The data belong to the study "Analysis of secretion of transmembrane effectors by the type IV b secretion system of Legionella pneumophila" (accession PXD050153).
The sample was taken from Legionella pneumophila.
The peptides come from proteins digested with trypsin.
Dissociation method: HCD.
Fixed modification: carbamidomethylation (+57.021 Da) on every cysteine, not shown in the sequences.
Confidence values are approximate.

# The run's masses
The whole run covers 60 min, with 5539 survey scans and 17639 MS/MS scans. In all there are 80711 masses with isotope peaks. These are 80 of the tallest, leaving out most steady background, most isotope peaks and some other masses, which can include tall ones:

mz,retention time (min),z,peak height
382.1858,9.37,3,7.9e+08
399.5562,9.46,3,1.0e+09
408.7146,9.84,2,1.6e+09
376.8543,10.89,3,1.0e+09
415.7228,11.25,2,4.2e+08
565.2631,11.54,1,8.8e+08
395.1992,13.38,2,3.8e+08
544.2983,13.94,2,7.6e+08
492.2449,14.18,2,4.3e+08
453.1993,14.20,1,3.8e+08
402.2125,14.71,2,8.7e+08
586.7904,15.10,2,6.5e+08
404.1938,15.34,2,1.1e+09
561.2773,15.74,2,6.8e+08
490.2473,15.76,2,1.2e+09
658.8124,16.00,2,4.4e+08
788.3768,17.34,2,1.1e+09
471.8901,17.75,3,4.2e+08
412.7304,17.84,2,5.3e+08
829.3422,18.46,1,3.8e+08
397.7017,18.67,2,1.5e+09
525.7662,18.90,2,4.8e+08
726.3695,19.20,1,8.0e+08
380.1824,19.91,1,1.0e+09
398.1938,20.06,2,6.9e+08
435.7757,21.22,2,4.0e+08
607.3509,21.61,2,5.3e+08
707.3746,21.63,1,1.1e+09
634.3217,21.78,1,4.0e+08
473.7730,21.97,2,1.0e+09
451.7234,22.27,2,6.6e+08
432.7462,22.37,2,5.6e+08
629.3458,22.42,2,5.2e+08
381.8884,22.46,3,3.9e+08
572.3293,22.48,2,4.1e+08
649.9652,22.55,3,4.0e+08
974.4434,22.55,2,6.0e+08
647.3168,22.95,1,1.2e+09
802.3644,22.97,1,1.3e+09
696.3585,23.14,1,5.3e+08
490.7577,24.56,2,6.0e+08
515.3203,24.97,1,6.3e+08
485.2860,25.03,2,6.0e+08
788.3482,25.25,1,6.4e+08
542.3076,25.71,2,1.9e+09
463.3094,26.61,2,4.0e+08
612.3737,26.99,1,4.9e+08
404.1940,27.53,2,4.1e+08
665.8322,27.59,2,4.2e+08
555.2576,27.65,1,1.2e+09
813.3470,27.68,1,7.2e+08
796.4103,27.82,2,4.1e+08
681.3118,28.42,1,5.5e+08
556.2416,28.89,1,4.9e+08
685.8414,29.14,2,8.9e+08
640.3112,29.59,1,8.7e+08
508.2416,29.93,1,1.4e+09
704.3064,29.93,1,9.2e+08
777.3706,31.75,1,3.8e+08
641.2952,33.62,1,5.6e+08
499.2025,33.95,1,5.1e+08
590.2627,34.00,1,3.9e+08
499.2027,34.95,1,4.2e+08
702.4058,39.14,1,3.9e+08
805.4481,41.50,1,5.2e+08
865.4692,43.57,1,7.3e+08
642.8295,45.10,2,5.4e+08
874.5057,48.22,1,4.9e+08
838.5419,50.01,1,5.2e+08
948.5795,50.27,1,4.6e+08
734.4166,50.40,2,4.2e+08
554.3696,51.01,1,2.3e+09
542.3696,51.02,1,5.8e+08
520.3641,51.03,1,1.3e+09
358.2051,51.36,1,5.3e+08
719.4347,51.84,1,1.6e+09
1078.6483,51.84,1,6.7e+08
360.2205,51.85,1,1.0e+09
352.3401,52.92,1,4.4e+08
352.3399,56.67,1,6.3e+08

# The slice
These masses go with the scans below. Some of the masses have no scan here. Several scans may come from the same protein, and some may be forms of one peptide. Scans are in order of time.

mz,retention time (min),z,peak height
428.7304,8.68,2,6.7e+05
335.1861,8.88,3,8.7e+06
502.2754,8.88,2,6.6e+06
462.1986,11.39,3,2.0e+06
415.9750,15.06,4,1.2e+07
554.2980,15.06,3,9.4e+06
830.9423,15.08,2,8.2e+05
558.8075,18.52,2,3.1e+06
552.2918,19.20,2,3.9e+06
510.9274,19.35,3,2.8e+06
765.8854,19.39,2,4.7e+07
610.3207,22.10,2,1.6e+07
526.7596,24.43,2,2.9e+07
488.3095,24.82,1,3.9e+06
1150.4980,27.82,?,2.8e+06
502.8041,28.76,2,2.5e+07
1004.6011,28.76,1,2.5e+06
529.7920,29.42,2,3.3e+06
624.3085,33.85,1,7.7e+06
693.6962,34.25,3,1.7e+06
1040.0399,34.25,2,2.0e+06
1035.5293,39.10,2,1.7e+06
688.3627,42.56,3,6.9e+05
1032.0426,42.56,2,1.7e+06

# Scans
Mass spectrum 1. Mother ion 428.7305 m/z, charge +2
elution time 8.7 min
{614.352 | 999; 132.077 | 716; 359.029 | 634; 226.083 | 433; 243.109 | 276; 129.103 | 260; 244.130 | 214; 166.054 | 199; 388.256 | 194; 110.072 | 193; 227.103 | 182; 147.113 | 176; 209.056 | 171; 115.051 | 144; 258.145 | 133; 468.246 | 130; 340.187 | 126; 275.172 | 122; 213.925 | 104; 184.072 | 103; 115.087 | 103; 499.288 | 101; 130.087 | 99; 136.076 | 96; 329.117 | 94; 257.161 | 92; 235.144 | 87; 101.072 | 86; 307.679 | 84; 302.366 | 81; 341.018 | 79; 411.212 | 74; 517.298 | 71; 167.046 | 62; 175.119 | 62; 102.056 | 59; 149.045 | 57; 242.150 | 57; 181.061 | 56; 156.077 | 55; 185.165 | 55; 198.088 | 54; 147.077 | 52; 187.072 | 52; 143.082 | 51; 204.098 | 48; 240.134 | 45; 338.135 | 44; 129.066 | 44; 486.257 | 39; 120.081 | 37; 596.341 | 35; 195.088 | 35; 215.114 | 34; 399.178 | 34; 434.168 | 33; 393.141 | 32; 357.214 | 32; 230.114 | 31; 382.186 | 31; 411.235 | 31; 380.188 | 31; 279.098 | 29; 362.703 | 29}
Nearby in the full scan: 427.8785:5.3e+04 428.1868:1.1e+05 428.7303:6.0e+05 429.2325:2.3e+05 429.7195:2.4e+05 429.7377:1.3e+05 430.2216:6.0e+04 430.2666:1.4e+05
Likeliest peptide: NQPEIQK (0.99)
Peak identities: y1 +K = 147.11, y2 +Q = 275.17, y3 +I = 388.26, y4 +E = 517.30, y5 +P = 614.35, y5^2 = 307.68, b2 +NQ = 243.11, y1-18 = 129.10, y1-17 = 130.09, y2-18 = 257.16, y2-17 = 258.15, y4-18 = 499.29, y5-18 = 596.34, y6-18^2 = 362.70, b2-17 = 226.08, a2 = 215.11, internal PEI = 340.19, internal QPEI = 468.25, immonium Q = 101.07, immonium E = 102.06

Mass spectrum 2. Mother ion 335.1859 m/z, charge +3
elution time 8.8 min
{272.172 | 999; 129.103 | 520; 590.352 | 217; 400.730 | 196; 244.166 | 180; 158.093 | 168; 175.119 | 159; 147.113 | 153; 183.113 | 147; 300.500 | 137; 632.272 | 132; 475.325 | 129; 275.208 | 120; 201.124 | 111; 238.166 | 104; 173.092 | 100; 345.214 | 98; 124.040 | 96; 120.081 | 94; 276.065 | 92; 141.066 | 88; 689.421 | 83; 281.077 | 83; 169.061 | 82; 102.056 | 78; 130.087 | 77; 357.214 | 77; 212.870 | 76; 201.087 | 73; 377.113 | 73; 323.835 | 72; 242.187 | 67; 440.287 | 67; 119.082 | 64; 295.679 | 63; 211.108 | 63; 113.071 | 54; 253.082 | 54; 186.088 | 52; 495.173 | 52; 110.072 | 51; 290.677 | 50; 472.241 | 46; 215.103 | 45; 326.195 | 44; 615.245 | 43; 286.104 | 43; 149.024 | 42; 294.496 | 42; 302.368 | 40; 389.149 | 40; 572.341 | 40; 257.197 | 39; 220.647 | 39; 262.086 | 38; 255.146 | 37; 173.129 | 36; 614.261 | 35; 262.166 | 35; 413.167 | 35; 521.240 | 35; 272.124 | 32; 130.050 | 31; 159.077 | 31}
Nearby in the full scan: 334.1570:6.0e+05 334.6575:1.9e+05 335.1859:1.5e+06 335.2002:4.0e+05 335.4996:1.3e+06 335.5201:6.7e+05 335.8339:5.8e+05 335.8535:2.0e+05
Likeliest peptide: NAEVDSIKK (0.99)
Peak identities: y1 +K = 147.11, y2 +K = 275.21, y4 +SI = 475.33, y4^2 = 238.17, y5 +D = 590.35, y5^2 = 295.68, y6 +V = 689.42, y6^2 = 345.21, b2 +NA = 186.09, y1-18 = 129.10, y1-17 = 130.09, y2-18 = 257.20, y5-18 = 572.34, y7-18^2 = 400.73, b2-17 = 169.06, a2 = 158.09, immonium E = 102.06

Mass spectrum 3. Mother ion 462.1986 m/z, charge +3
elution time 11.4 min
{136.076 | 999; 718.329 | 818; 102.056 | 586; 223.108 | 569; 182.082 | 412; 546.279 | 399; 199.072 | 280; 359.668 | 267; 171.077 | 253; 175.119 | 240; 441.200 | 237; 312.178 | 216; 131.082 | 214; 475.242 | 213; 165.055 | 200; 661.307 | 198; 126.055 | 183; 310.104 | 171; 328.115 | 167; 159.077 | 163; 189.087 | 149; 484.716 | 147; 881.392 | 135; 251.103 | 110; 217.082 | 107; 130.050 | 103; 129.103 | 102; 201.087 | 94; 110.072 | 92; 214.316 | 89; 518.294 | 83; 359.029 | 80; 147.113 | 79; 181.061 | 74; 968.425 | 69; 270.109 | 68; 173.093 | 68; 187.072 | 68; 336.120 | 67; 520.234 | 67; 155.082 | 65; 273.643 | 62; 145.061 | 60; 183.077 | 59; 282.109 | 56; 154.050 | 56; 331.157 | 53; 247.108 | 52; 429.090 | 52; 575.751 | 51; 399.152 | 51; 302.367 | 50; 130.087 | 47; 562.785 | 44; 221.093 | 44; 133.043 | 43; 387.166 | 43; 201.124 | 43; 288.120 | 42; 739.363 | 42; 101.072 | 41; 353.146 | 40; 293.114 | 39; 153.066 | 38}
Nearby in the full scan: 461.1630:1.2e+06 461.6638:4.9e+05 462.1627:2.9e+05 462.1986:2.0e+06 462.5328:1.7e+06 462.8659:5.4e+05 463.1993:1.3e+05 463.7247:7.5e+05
Likeliest peptide: ESEASYGDAYHR (0.99)
Peak identities: y1 +R = 175.12, y2 +H = 312.18, y3 +Y = 475.24, y4 +A = 546.28, y4^2 = 273.64, y5 +D = 661.31, y5^2 = 331.16, y6 +G = 718.33, y6^2 = 359.67, y7 +Y = 881.39, y7^2 = 441.20, y8 +S = 968.43, y8^2 = 484.72, y9^2 +A = 520.23, b2 +ES = 217.08, y10-18^2 = 575.75, b2-18 = 199.07, b3-18 = 328.12, b4-18 = 399.15, a1 = 102.06, a2 = 189.09, internal AS-28 = 131.08, internal AS = 159.08, internal EA-28 = 173.09, internal EA-18 = 183.08, internal DA = 187.07, internal EA = 201.09, internal YG = 221.09, internal SY-28 = 223.11, internal SY = 251.10, internal SEA-18 = 270.11, internal SEA = 288.12, internal YGD = 336.12, immonium H = 110.07, immonium Y = 136.08

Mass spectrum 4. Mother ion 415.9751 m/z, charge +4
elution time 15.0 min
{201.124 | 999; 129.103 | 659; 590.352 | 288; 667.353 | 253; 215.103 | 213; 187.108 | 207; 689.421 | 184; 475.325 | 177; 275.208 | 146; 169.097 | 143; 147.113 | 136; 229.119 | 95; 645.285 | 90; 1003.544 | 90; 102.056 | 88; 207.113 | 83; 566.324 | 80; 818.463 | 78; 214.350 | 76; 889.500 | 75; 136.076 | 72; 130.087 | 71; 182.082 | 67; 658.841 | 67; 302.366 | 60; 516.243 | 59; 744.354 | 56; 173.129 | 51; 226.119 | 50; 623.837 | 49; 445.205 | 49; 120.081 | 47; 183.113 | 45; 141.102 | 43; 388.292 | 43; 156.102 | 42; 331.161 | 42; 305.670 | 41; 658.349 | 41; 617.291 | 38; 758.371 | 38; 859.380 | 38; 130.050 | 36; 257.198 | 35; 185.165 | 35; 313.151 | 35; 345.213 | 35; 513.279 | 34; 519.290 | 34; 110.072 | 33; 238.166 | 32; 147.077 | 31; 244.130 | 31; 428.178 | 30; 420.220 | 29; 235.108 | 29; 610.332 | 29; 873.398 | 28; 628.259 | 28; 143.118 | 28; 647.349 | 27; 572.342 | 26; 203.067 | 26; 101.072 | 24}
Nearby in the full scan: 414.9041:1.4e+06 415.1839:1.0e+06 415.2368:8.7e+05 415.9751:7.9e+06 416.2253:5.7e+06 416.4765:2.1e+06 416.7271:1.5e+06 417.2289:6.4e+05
Relative to scan 2, this peptide measures about 657.34 Da heavier. The peaks in common include that scan's y1, y2, y4, y4^2, y5, y6 and y6^2.
Likeliest peptide: VDISDKNAEVDSIKK (0.99)
Peak identities: y1 +K = 147.11, y2 +K = 275.21, y3 +I = 388.29, y4 +S = 475.33, y4^2 = 238.17, y5 +D = 590.35, y6 +V = 689.42, y6^2 = 345.21, y7 +E = 818.46, y8 +A = 889.50, y9 +N = 1003.54, y10^2 +K = 566.32, y11^2 +D = 623.84, y12^2 +S = 667.35, b2 +VD = 215.10, y1-18 = 129.10, y1-17 = 130.09, y2-18 = 257.20, y5-18 = 572.34, y12-17^2 = 658.84, a2 = 187.11, internal SDK-18 = 313.15, internal SDK = 331.16, internal SDKN = 445.21, immonium E = 102.06

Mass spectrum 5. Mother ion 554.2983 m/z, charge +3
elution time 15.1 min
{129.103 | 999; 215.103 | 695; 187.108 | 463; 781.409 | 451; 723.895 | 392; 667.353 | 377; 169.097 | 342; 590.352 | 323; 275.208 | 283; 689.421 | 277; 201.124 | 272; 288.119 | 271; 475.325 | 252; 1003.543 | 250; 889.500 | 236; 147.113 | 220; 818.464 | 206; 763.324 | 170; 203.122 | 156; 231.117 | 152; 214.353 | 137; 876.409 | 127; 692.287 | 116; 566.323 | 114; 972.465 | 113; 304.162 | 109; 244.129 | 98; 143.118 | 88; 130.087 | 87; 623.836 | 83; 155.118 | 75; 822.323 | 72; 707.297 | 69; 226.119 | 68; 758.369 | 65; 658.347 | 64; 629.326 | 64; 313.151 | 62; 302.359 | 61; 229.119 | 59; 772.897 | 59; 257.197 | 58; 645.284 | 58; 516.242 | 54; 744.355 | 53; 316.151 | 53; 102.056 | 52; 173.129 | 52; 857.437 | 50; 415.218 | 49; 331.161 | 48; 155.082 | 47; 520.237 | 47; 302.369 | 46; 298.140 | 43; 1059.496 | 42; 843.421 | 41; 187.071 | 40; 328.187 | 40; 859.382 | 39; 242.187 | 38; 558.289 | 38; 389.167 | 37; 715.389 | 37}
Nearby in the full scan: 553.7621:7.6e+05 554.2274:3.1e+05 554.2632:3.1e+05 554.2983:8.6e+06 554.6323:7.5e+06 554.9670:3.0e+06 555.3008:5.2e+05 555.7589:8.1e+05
Same neutral mass as scan 4, at another charge and at about the same time. The peaks in common include that scan's y5, y6, y7, y8, y9, y10^2, y11^2 and y12^2.
Likeliest peptide: VDISDKNAEVDSIKK (0.99)
Peak identities: y1 +K = 147.11, y2 +K = 275.21, y4 +SI = 475.33, y5 +D = 590.35, y6 +V = 689.42, y7 +E = 818.46, y8 +A = 889.50, y9 +N = 1003.54, y10^2 +K = 566.32, y11^2 +D = 623.84, y12^2 +S = 667.35, y13^2 +I = 723.90, y14^2 +D = 781.41, b2 +VD = 215.10, b3 +I = 328.19, b4 +S = 415.22, b6 +DK = 658.35, b8 +NA = 843.42, b9 +E = 972.47, y1-18 = 129.10, y1-17 = 130.09, y2-18 = 257.20, y14-17^2 = 772.90, a2 = 187.11, internal IS-28 = 173.13, internal IS = 201.12, internal DI = 229.12, internal IK = 242.19, internal DK = 244.13, internal DIS-18 = 298.14, internal SDK-18 = 313.15, internal DIS = 316.15, internal SDK = 331.16, immonium E = 102.06

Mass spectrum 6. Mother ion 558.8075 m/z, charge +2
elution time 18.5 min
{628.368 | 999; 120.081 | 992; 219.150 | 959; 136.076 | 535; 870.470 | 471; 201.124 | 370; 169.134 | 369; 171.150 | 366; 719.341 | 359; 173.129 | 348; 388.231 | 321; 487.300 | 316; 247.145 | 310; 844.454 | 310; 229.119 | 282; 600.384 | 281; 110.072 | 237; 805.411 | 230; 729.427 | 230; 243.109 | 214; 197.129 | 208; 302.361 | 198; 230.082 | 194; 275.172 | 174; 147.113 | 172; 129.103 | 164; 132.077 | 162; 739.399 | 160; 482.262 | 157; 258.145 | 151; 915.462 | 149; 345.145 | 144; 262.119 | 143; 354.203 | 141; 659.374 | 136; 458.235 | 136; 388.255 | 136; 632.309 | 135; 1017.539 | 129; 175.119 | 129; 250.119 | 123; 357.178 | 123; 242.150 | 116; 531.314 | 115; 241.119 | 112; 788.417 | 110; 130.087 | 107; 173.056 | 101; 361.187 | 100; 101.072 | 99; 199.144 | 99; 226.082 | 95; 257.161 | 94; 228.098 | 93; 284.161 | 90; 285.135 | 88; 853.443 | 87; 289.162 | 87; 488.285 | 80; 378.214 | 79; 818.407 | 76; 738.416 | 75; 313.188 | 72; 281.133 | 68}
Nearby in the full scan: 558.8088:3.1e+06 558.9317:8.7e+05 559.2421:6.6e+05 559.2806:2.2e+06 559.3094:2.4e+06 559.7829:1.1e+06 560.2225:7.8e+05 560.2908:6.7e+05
Compared with scan 1, the neutral mass is about 260.15 Da heavier. Recurring here: scan 1's y1, y2 and y3.
Likeliest peptide: VFNQPE(+14.02)IQK (0.90)
Peak identities: y1 +K = 147.11, y2 +Q = 275.17, y3 +I = 388.26, y4 +E(+14.02) = 531.31, y5 +P = 628.37, y7 +NQ = 870.47, y8 +F = 1017.54, b2 +VF = 247.15, b3 +N = 361.19, y1-18 = 129.10, y1-17 = 130.09, y2-18 = 257.16, y2-17 = 258.15, y6-18 = 738.42, y6-17 = 739.40, y7-17 = 853.44, a2 = 219.15, internal PE(+14.02)I = 354.20, internal QPE(+14.02)I = 482.26, immonium Q = 101.07, immonium F = 120.08

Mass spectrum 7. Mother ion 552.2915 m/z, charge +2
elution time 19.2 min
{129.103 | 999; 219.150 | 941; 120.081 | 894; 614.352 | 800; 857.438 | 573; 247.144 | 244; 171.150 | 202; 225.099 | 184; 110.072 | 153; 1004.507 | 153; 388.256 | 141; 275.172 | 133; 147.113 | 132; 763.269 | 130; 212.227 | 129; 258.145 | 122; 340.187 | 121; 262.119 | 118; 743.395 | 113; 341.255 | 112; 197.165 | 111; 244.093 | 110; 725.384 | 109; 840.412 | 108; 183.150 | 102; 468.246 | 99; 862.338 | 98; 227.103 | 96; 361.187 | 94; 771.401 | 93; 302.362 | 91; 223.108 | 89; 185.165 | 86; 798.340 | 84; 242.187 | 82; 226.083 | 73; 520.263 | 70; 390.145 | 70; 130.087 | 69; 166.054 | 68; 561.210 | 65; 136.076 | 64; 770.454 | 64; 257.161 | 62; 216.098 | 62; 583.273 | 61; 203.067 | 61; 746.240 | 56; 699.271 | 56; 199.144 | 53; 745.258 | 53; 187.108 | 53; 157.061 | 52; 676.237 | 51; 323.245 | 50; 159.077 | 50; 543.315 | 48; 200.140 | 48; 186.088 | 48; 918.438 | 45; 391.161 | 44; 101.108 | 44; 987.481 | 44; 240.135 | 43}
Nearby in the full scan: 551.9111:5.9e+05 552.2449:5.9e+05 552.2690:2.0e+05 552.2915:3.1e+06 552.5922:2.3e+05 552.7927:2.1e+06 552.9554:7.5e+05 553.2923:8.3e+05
Against scan 6, this peptide measures about 13.03 Da lighter. Recurring here: that scan's b2, b3, y1, y2 and y3. Moved by the same mass: that scan's y7 to 857.44, y8 to 1004.51.
Likeliest peptide: VFNQ(+0.98)PEIQK (0.99)
Peak identities: y1 +K = 147.11, y2 +Q = 275.17, y3 +I = 388.26, y5 +PE = 614.35, y6 +Q(+0.98) = 743.40, y7 +N = 857.44, y8 +F = 1004.51, b2 +VF = 247.14, b3 +N = 361.19, y1-18 = 129.10, y1-17 = 130.09, y2-18 = 257.16, y2-17 = 258.15, y6-18 = 725.38, y7-17 = 840.41, y8-17 = 987.48, a2 = 219.15, internal NQ(+0.98)-28 = 216.10, internal Q(+0.98)P = 227.10, internal NQ(+0.98) = 244.09, internal FN = 262.12, internal PEI = 340.19, internal FNQ(+0.98) = 391.16, internal PEIQ = 468.25, immonium K = 101.11, immonium F = 120.08

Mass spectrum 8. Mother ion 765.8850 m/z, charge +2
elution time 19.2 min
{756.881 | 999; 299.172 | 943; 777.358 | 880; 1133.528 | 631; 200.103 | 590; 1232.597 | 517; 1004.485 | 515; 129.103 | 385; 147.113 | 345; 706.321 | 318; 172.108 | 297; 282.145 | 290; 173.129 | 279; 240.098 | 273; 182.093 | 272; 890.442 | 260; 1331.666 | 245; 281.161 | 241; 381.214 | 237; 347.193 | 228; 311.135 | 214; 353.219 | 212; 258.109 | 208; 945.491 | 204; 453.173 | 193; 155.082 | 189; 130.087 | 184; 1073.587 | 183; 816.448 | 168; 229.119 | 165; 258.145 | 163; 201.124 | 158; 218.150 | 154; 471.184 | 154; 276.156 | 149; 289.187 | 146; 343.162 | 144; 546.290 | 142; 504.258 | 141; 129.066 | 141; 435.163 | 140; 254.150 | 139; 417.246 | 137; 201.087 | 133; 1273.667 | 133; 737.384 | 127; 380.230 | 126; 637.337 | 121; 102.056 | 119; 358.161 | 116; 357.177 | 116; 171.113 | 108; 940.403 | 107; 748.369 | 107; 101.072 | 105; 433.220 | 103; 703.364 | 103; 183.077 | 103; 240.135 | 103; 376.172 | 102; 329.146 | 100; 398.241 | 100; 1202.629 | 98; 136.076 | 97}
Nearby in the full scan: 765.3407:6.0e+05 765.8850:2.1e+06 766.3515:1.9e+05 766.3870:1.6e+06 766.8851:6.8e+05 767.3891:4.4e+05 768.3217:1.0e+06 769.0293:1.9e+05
Likeliest peptide: EQAEKELNELAEK (0.99)
Peak identities: y1 +K = 147.11, y2 +E = 276.16, y3 +A = 347.19, y6 +NEL = 703.36, y7 +L = 816.45, y8 +E = 945.49, y9 +K = 1073.59, y10 +E = 1202.63, y11 +A = 1273.67, y11^2 = 637.34, b2 +EQ = 258.11, b3 +A = 329.15, y1-18 = 129.10, y1-17 = 130.09, y2-18 = 258.15, b2-18 = 240.10, b3-18 = 311.14, a1 = 102.06, prec-18^2 = 756.88, internal ELN = 357.18, immonium Q = 101.07

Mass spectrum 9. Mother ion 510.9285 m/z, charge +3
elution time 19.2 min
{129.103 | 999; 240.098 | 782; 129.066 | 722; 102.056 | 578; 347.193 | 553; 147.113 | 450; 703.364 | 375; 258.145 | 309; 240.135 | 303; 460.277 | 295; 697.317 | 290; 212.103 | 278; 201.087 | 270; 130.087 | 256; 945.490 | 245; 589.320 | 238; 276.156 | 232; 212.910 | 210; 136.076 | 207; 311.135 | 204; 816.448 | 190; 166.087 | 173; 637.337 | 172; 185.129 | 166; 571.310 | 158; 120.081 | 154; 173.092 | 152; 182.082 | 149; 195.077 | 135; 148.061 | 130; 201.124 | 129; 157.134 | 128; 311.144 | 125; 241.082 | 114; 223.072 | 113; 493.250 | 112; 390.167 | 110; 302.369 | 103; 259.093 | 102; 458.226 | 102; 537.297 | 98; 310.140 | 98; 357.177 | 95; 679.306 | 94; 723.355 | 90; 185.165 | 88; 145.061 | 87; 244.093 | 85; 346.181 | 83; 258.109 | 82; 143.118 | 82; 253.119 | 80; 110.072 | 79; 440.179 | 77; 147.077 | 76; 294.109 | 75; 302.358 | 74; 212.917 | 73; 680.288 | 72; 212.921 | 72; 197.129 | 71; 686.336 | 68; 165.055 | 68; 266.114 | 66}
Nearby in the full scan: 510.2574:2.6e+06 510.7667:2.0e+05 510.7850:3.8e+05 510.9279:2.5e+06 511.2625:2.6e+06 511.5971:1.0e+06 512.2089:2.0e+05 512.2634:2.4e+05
Same neutral mass as scan 8, in a different charge state and at about the same time. Shared peaks include scan 8's b2, y1, y2, y3, y6, y7, y8 and y11^2.
Likeliest peptide: EQAEKELNELAEK (0.99)
Peak identities: y1 +K = 147.11, y2 +E = 276.16, y3 +A = 347.19, y4 +L = 460.28, y5 +E = 589.32, y6 +N = 703.36, y7 +L = 816.45, y8 +E = 945.49, y9^2 +K = 537.30, y11^2 +AE = 637.34, b2 +EQ = 258.11, y1-18 = 129.10, y1-17 = 130.09, y2-18 = 258.15, y5-18 = 571.31, y6-17 = 686.34, b2-18 = 240.10, b2-17 = 241.08, b3-18 = 311.14, b4-18 = 440.18, b6-18 = 697.32, a1 = 102.06, internal LA-28 = 157.13, internal AE-28 = 173.09, internal LA = 185.13, internal AE = 201.09, internal NE = 244.09, internal ELN = 357.18, internal AEKE = 458.23

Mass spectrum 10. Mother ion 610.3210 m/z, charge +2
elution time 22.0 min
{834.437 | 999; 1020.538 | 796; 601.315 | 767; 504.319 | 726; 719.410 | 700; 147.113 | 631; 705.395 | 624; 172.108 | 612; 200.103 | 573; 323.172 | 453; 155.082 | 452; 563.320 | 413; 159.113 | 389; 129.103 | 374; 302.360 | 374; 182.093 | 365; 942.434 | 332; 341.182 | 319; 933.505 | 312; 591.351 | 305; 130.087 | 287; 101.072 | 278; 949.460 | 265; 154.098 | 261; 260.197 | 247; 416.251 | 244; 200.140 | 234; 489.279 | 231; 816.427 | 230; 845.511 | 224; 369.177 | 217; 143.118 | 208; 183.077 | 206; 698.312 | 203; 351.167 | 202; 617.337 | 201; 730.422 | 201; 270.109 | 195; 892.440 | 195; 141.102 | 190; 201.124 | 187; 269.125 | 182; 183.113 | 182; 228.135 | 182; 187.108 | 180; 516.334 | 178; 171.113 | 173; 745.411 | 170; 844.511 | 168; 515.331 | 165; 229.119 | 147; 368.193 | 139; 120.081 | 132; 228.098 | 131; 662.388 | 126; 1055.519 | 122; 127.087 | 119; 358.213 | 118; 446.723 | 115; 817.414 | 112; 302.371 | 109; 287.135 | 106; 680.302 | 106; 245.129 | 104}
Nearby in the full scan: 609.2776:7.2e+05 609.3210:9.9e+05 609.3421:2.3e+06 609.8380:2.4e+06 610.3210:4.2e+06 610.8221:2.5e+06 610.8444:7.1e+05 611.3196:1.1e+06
Likeliest peptide: QASVENSPFIK (0.99)
Peak identities: y1 +K = 147.11, y2 +I = 260.20, y4 +PF = 504.32, y5 +S = 591.35, y6 +N = 705.40, y7 +E = 834.44, y8 +V = 933.51, y9 +S = 1020.54, b2 +QA = 200.10, b3 +S = 287.14, y1-18 = 129.10, y1-17 = 130.09, y7-18 = 816.43, y7-17 = 817.41, b2-18 = 182.09, b2-17 = 183.08, b3-18 = 269.13, b3-17 = 270.11, b4-18 = 368.19, b4-17 = 369.18, b7-18 = 698.31, b9-18 = 942.43, b10-18 = 1055.52, a1 = 101.07, a2 = 172.11, prec-18^2 = 601.32, internal SV-28 = 159.11, internal SV = 187.11, internal VE-28 = 201.12, internal VE = 229.12, internal PF = 245.13, internal PFI = 358.21, immonium F = 120.08

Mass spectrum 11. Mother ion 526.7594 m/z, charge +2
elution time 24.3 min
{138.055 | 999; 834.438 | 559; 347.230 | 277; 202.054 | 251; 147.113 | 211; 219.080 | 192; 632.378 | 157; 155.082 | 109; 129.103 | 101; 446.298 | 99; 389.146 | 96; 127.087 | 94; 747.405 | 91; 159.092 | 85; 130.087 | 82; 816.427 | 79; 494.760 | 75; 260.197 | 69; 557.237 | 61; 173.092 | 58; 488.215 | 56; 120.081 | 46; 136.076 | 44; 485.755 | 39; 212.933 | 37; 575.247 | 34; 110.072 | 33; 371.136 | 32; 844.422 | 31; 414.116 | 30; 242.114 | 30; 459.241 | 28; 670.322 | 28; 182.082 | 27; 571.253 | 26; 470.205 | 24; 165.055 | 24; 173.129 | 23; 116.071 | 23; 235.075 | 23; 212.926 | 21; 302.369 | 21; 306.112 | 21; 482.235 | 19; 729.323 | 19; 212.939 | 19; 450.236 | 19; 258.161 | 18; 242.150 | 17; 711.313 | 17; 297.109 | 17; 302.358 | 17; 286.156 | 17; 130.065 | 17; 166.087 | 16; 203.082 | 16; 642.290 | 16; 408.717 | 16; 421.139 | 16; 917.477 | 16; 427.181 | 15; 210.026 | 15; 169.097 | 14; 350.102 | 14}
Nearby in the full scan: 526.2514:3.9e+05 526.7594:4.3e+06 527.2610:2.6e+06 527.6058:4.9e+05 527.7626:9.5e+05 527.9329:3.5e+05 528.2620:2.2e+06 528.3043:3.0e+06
Likeliest peptide: AM(+15.99)SDWVSIK (0.99)
Peak identities: y1 +K = 147.11, y2 +I = 260.20, y3 +S = 347.23, y4 +V = 446.30, y5 +W = 632.38, y6 +D = 747.41, y7 +S = 834.44, b2 +AM(+15.99) = 219.08, b3 +S = 306.11, b4 +D = 421.14, y1-18 = 129.10, y1-17 = 130.09, y7-18 = 816.43, y7-18^2 = 408.72, y8-64 = 917.48, y8-18^2 = 482.24, b2-64 = 155.08, b3-64 = 242.11, b6-64 = 642.29, b7-64 = 729.32, prec-64^2 = 494.76, internal M(+15.99)S = 235.08, internal WV-28 = 258.16, internal WV = 286.16, internal M(+15.99)SD = 350.10, internal SDW-18 = 371.14, internal SDW = 389.15, internal SDWV = 488.22, immonium W = 159.09

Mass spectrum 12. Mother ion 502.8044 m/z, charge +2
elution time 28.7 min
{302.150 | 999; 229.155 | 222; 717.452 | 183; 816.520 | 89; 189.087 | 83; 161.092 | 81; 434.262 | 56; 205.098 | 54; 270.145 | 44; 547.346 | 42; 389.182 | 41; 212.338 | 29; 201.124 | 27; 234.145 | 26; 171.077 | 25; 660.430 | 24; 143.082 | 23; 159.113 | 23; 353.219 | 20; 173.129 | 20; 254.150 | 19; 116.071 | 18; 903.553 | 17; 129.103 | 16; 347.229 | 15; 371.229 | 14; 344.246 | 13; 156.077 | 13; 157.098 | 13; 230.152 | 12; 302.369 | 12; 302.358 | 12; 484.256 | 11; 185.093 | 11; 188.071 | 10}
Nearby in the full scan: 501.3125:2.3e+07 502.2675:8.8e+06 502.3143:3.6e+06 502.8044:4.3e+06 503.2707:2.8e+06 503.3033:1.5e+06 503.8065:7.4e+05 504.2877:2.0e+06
Likeliest peptide: TSVGLISLSK (0.99)
Peak identities: y2 +SK = 234.15, y3 +L = 347.23, y4 +S = 434.26, y5 +I = 547.35, y6 +L = 660.43, y7 +G = 717.45, y8 +V = 816.52, y9 +S = 903.55, b2 +TS = 189.09, y1-18 = 129.10, b2-18 = 171.08, b3-18 = 270.15, a2 = 161.09, internal GLIS = 371.23

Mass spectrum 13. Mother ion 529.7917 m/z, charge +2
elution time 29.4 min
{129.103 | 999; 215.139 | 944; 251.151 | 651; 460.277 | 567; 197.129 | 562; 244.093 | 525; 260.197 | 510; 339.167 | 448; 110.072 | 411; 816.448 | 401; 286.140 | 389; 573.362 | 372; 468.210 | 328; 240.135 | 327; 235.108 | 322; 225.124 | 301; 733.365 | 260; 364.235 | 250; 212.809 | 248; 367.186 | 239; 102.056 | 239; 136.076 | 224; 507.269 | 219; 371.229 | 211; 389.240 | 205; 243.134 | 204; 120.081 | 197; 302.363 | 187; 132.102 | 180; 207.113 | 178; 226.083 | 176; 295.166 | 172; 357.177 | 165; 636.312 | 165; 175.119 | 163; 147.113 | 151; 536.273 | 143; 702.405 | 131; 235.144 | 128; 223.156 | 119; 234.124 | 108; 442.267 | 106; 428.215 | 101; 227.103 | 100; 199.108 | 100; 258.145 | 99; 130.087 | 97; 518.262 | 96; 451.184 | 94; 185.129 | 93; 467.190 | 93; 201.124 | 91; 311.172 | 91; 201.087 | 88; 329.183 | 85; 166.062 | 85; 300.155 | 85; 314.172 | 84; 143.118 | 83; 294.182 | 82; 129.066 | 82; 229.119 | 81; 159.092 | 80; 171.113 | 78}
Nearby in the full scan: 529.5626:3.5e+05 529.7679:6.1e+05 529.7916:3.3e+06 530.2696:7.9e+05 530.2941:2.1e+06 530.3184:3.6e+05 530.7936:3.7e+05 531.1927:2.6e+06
Likeliest peptide: ELNELAEKL (0.99)
Peak identities: y1 +L = 132.10, y2 +K = 260.20, y3 +E = 389.24, y4 +A = 460.28, y5 +L = 573.36, y6 +E = 702.41, y7 +N = 816.45, b2 +EL = 243.13, b3 +N = 357.18, y3-18 = 371.23, y4-18 = 442.27, b2-18 = 225.12, b3-18 = 339.17, b4-18 = 468.21, a1 = 102.06, a2 = 215.14, a3 = 329.18, internal ELA = 314.17, internal NELA = 428.22

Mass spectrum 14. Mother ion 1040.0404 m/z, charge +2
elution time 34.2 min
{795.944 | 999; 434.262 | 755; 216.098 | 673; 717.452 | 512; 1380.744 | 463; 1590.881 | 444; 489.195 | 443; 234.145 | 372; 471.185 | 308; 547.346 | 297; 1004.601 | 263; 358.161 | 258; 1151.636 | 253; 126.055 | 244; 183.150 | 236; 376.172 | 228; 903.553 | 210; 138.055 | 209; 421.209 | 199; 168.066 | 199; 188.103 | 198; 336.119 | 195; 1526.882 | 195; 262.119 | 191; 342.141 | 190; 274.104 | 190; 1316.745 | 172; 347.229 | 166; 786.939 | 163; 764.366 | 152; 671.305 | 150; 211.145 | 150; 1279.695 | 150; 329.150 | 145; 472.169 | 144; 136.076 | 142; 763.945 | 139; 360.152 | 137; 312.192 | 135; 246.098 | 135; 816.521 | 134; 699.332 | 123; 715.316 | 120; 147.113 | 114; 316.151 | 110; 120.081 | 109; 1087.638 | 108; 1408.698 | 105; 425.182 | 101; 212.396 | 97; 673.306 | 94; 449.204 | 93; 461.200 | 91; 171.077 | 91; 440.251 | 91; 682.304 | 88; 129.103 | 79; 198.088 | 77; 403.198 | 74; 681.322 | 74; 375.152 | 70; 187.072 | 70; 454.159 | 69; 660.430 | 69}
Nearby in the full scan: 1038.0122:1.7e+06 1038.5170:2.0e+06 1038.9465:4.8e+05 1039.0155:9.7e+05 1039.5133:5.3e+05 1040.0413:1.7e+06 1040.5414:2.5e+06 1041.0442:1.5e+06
Against scan 12, the neutral mass is about 1074.47 Da heavier. Recurring here: scan 12's y2, y3, y4, y5, y6, y7, y8 and y9.
Likeliest peptide: NTSGEPITQM(+15.99)TSVGLISLSK (0.99)
Peak identities: y1 +K = 147.11, y2 +S = 234.15, y3 +L = 347.23, y4 +S = 434.26, y5 +I = 547.35, y6 +L = 660.43, y7 +G = 717.45, y8 +V = 816.52, y9 +S = 903.55, y10 +T = 1004.60, y11 +M(+15.99) = 1151.64, y12 +Q = 1279.70, y13 +T = 1380.74, y15 +PI = 1590.88, y15^2 = 795.94, b2 +NT = 216.10, b4 +SG = 360.15, b5 +E = 489.20, b7 +PI = 699.33, y1-18 = 129.10, y11-64 = 1087.64, y13-64 = 1316.75, y15-64 = 1526.88, y15-64^2 = 763.95, y15-18^2 = 786.94, b2-18 = 198.09, b4-18 = 342.14, b5-18 = 471.19, b5-17 = 472.17, b7-18 = 681.32, b7-17 = 682.30, a2 = 188.10, a5 = 461.20, internal PI-28 = 183.15, internal GE = 187.07, internal PI = 211.15, internal SGE = 274.10, internal PIT = 312.19, internal TSGE = 375.15, internal PITQ = 440.25

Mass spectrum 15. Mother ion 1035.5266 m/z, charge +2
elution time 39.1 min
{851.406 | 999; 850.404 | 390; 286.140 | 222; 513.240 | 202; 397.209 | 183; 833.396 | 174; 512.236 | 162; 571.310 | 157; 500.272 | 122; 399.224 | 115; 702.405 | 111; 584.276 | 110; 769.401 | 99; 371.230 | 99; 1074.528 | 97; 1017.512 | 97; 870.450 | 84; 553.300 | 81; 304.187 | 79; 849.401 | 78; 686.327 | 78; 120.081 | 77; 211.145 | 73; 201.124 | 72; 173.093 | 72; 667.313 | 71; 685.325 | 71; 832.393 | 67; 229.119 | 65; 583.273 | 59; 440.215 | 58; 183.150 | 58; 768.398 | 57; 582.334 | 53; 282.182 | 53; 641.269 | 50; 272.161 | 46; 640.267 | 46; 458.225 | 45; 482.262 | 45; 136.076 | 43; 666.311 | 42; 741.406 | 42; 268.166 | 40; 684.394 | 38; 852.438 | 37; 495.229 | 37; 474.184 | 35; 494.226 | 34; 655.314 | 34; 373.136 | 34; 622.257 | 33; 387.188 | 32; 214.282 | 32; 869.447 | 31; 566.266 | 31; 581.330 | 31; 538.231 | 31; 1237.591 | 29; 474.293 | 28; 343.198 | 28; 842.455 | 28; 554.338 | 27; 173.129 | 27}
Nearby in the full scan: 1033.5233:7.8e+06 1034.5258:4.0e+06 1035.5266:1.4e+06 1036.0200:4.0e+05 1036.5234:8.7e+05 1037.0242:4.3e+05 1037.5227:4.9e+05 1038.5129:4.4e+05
Likeliest peptide: unidentified

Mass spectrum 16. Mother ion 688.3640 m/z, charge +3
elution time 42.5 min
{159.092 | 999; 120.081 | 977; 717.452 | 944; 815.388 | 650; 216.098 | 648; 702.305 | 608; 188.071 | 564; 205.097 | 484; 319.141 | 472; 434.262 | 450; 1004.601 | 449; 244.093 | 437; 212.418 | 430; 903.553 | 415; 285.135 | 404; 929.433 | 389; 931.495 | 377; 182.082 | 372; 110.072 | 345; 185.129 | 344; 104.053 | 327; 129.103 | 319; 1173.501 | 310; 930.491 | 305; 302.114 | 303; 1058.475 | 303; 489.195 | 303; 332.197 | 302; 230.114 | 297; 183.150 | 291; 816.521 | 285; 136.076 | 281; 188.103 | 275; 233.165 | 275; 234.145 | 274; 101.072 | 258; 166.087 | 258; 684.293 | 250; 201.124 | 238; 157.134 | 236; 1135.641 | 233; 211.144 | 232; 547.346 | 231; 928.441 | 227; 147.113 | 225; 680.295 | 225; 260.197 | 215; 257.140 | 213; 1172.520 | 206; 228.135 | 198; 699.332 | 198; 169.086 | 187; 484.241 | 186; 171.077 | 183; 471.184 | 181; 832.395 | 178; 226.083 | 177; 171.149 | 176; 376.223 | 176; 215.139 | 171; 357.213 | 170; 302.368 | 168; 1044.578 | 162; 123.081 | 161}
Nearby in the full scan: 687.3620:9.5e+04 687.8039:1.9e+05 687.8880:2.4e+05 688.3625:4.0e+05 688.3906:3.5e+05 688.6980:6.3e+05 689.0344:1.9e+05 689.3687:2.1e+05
Against scan 14, the neutral mass is about 16.00 Da lighter. The peaks in common include scan 14's y1, y2, y4, y5, y7, y8, y9 and y10. Shifted by that mass: scan 14's y11 to 1135.64.
Likeliest peptide: NTSGEPITQMTSVGLISLSK (0.99)
Peak identities: y1 +K = 147.11, y2 +S = 234.15, y4 +SL = 434.26, y5 +I = 547.35, y7 +GL = 717.45, y8 +V = 816.52, y9 +S = 903.55, y10 +T = 1004.60, y11 +M = 1135.64, b2 +NT = 216.10, b5 +SGE = 489.20, b7 +PI = 699.33, b9 +TQ = 928.44, y1-18 = 129.10, b5-18 = 471.18, a2 = 188.10, internal SVGL = 357.21, immonium Q = 101.07, immonium M = 104.05

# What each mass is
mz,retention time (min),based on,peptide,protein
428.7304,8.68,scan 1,NQPEIQK,Thiol:disulfide interchange protein DsbD (A0A378K5L8)
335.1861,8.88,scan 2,NAEVDSIKK,Thiol:disulfide interchange protein DsbD (A0A378K5L8)
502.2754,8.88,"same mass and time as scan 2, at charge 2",NAEVDSIKK,Thiol:disulfide interchange protein DsbD (A0A378K5L8)
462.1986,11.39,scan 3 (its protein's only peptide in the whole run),ESEASYGDAYHR,SdeD (Q5ZSK8) (rests on one peptide)
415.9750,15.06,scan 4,VDISDKNAEVDSIKK,Thiol:disulfide interchange protein DsbD (A0A378K5L8)
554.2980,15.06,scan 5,VDISDKNAEVDSIKK,Thiol:disulfide interchange protein DsbD (A0A378K5L8)
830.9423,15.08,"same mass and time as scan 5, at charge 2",VDISDKNAEVDSIKK,Thiol:disulfide interchange protein DsbD (A0A378K5L8)
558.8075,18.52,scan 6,VFNQPE(+14.02)IQK,Thiol:disulfide interchange protein DsbD (A0A378K5L8)
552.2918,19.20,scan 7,VFNQ(+0.98)PEIQK,Thiol:disulfide interchange protein DsbD (A0A378K5L8)
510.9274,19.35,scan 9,EQAEKELNELAEK,uspA
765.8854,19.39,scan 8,EQAEKELNELAEK,uspA
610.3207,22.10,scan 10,QASVENSPFIK,Thiol:disulfide interchange protein DsbD (A0A378K5L8)
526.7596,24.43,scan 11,AM(+15.99)SDWVSIK,Thiol:disulfide interchange protein DsbD (A0A378K5L8)
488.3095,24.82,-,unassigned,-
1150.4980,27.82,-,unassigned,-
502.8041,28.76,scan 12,TSVGLISLSK,Thiol:disulfide interchange protein DsbD (A0A378K5L8)
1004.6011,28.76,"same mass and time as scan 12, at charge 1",TSVGLISLSK,Thiol:disulfide interchange protein DsbD (A0A378K5L8)
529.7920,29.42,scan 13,ELNELAEKL,uspA
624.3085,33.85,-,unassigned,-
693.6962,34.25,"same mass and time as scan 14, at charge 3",NTSGEPITQM(+15.99)TSVGLISLSK,Thiol:disulfide interchange protein DsbD (A0A378K5L8)
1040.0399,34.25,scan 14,NTSGEPITQM(+15.99)TSVGLISLSK,Thiol:disulfide interchange protein DsbD (A0A378K5L8)
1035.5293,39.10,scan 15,unassigned,-
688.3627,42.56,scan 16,NTSGEPITQMTSVGLISLSK,Thiol:disulfide interchange protein DsbD (A0A378K5L8)
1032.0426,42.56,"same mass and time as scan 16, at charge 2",NTSGEPITQMTSVGLISLSK,Thiol:disulfide interchange protein DsbD (A0A378K5L8)

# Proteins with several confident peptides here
- Scans 1, 2, 4, 5, 6, 7, 10, 11, 12, 14 and 16: 8 peptides of Thiol:disulfide interchange protein DsbD (dsbD_2, A0A378K5L8). These scans cover residues 322-332, 372-404 and 418-437 of its 449 residues.
- Scans 8, 9 and 13: 2 peptides of Universal stress protein (uspA, A0A130PQU0). These scans cover residues 62-75 of its 143 residues.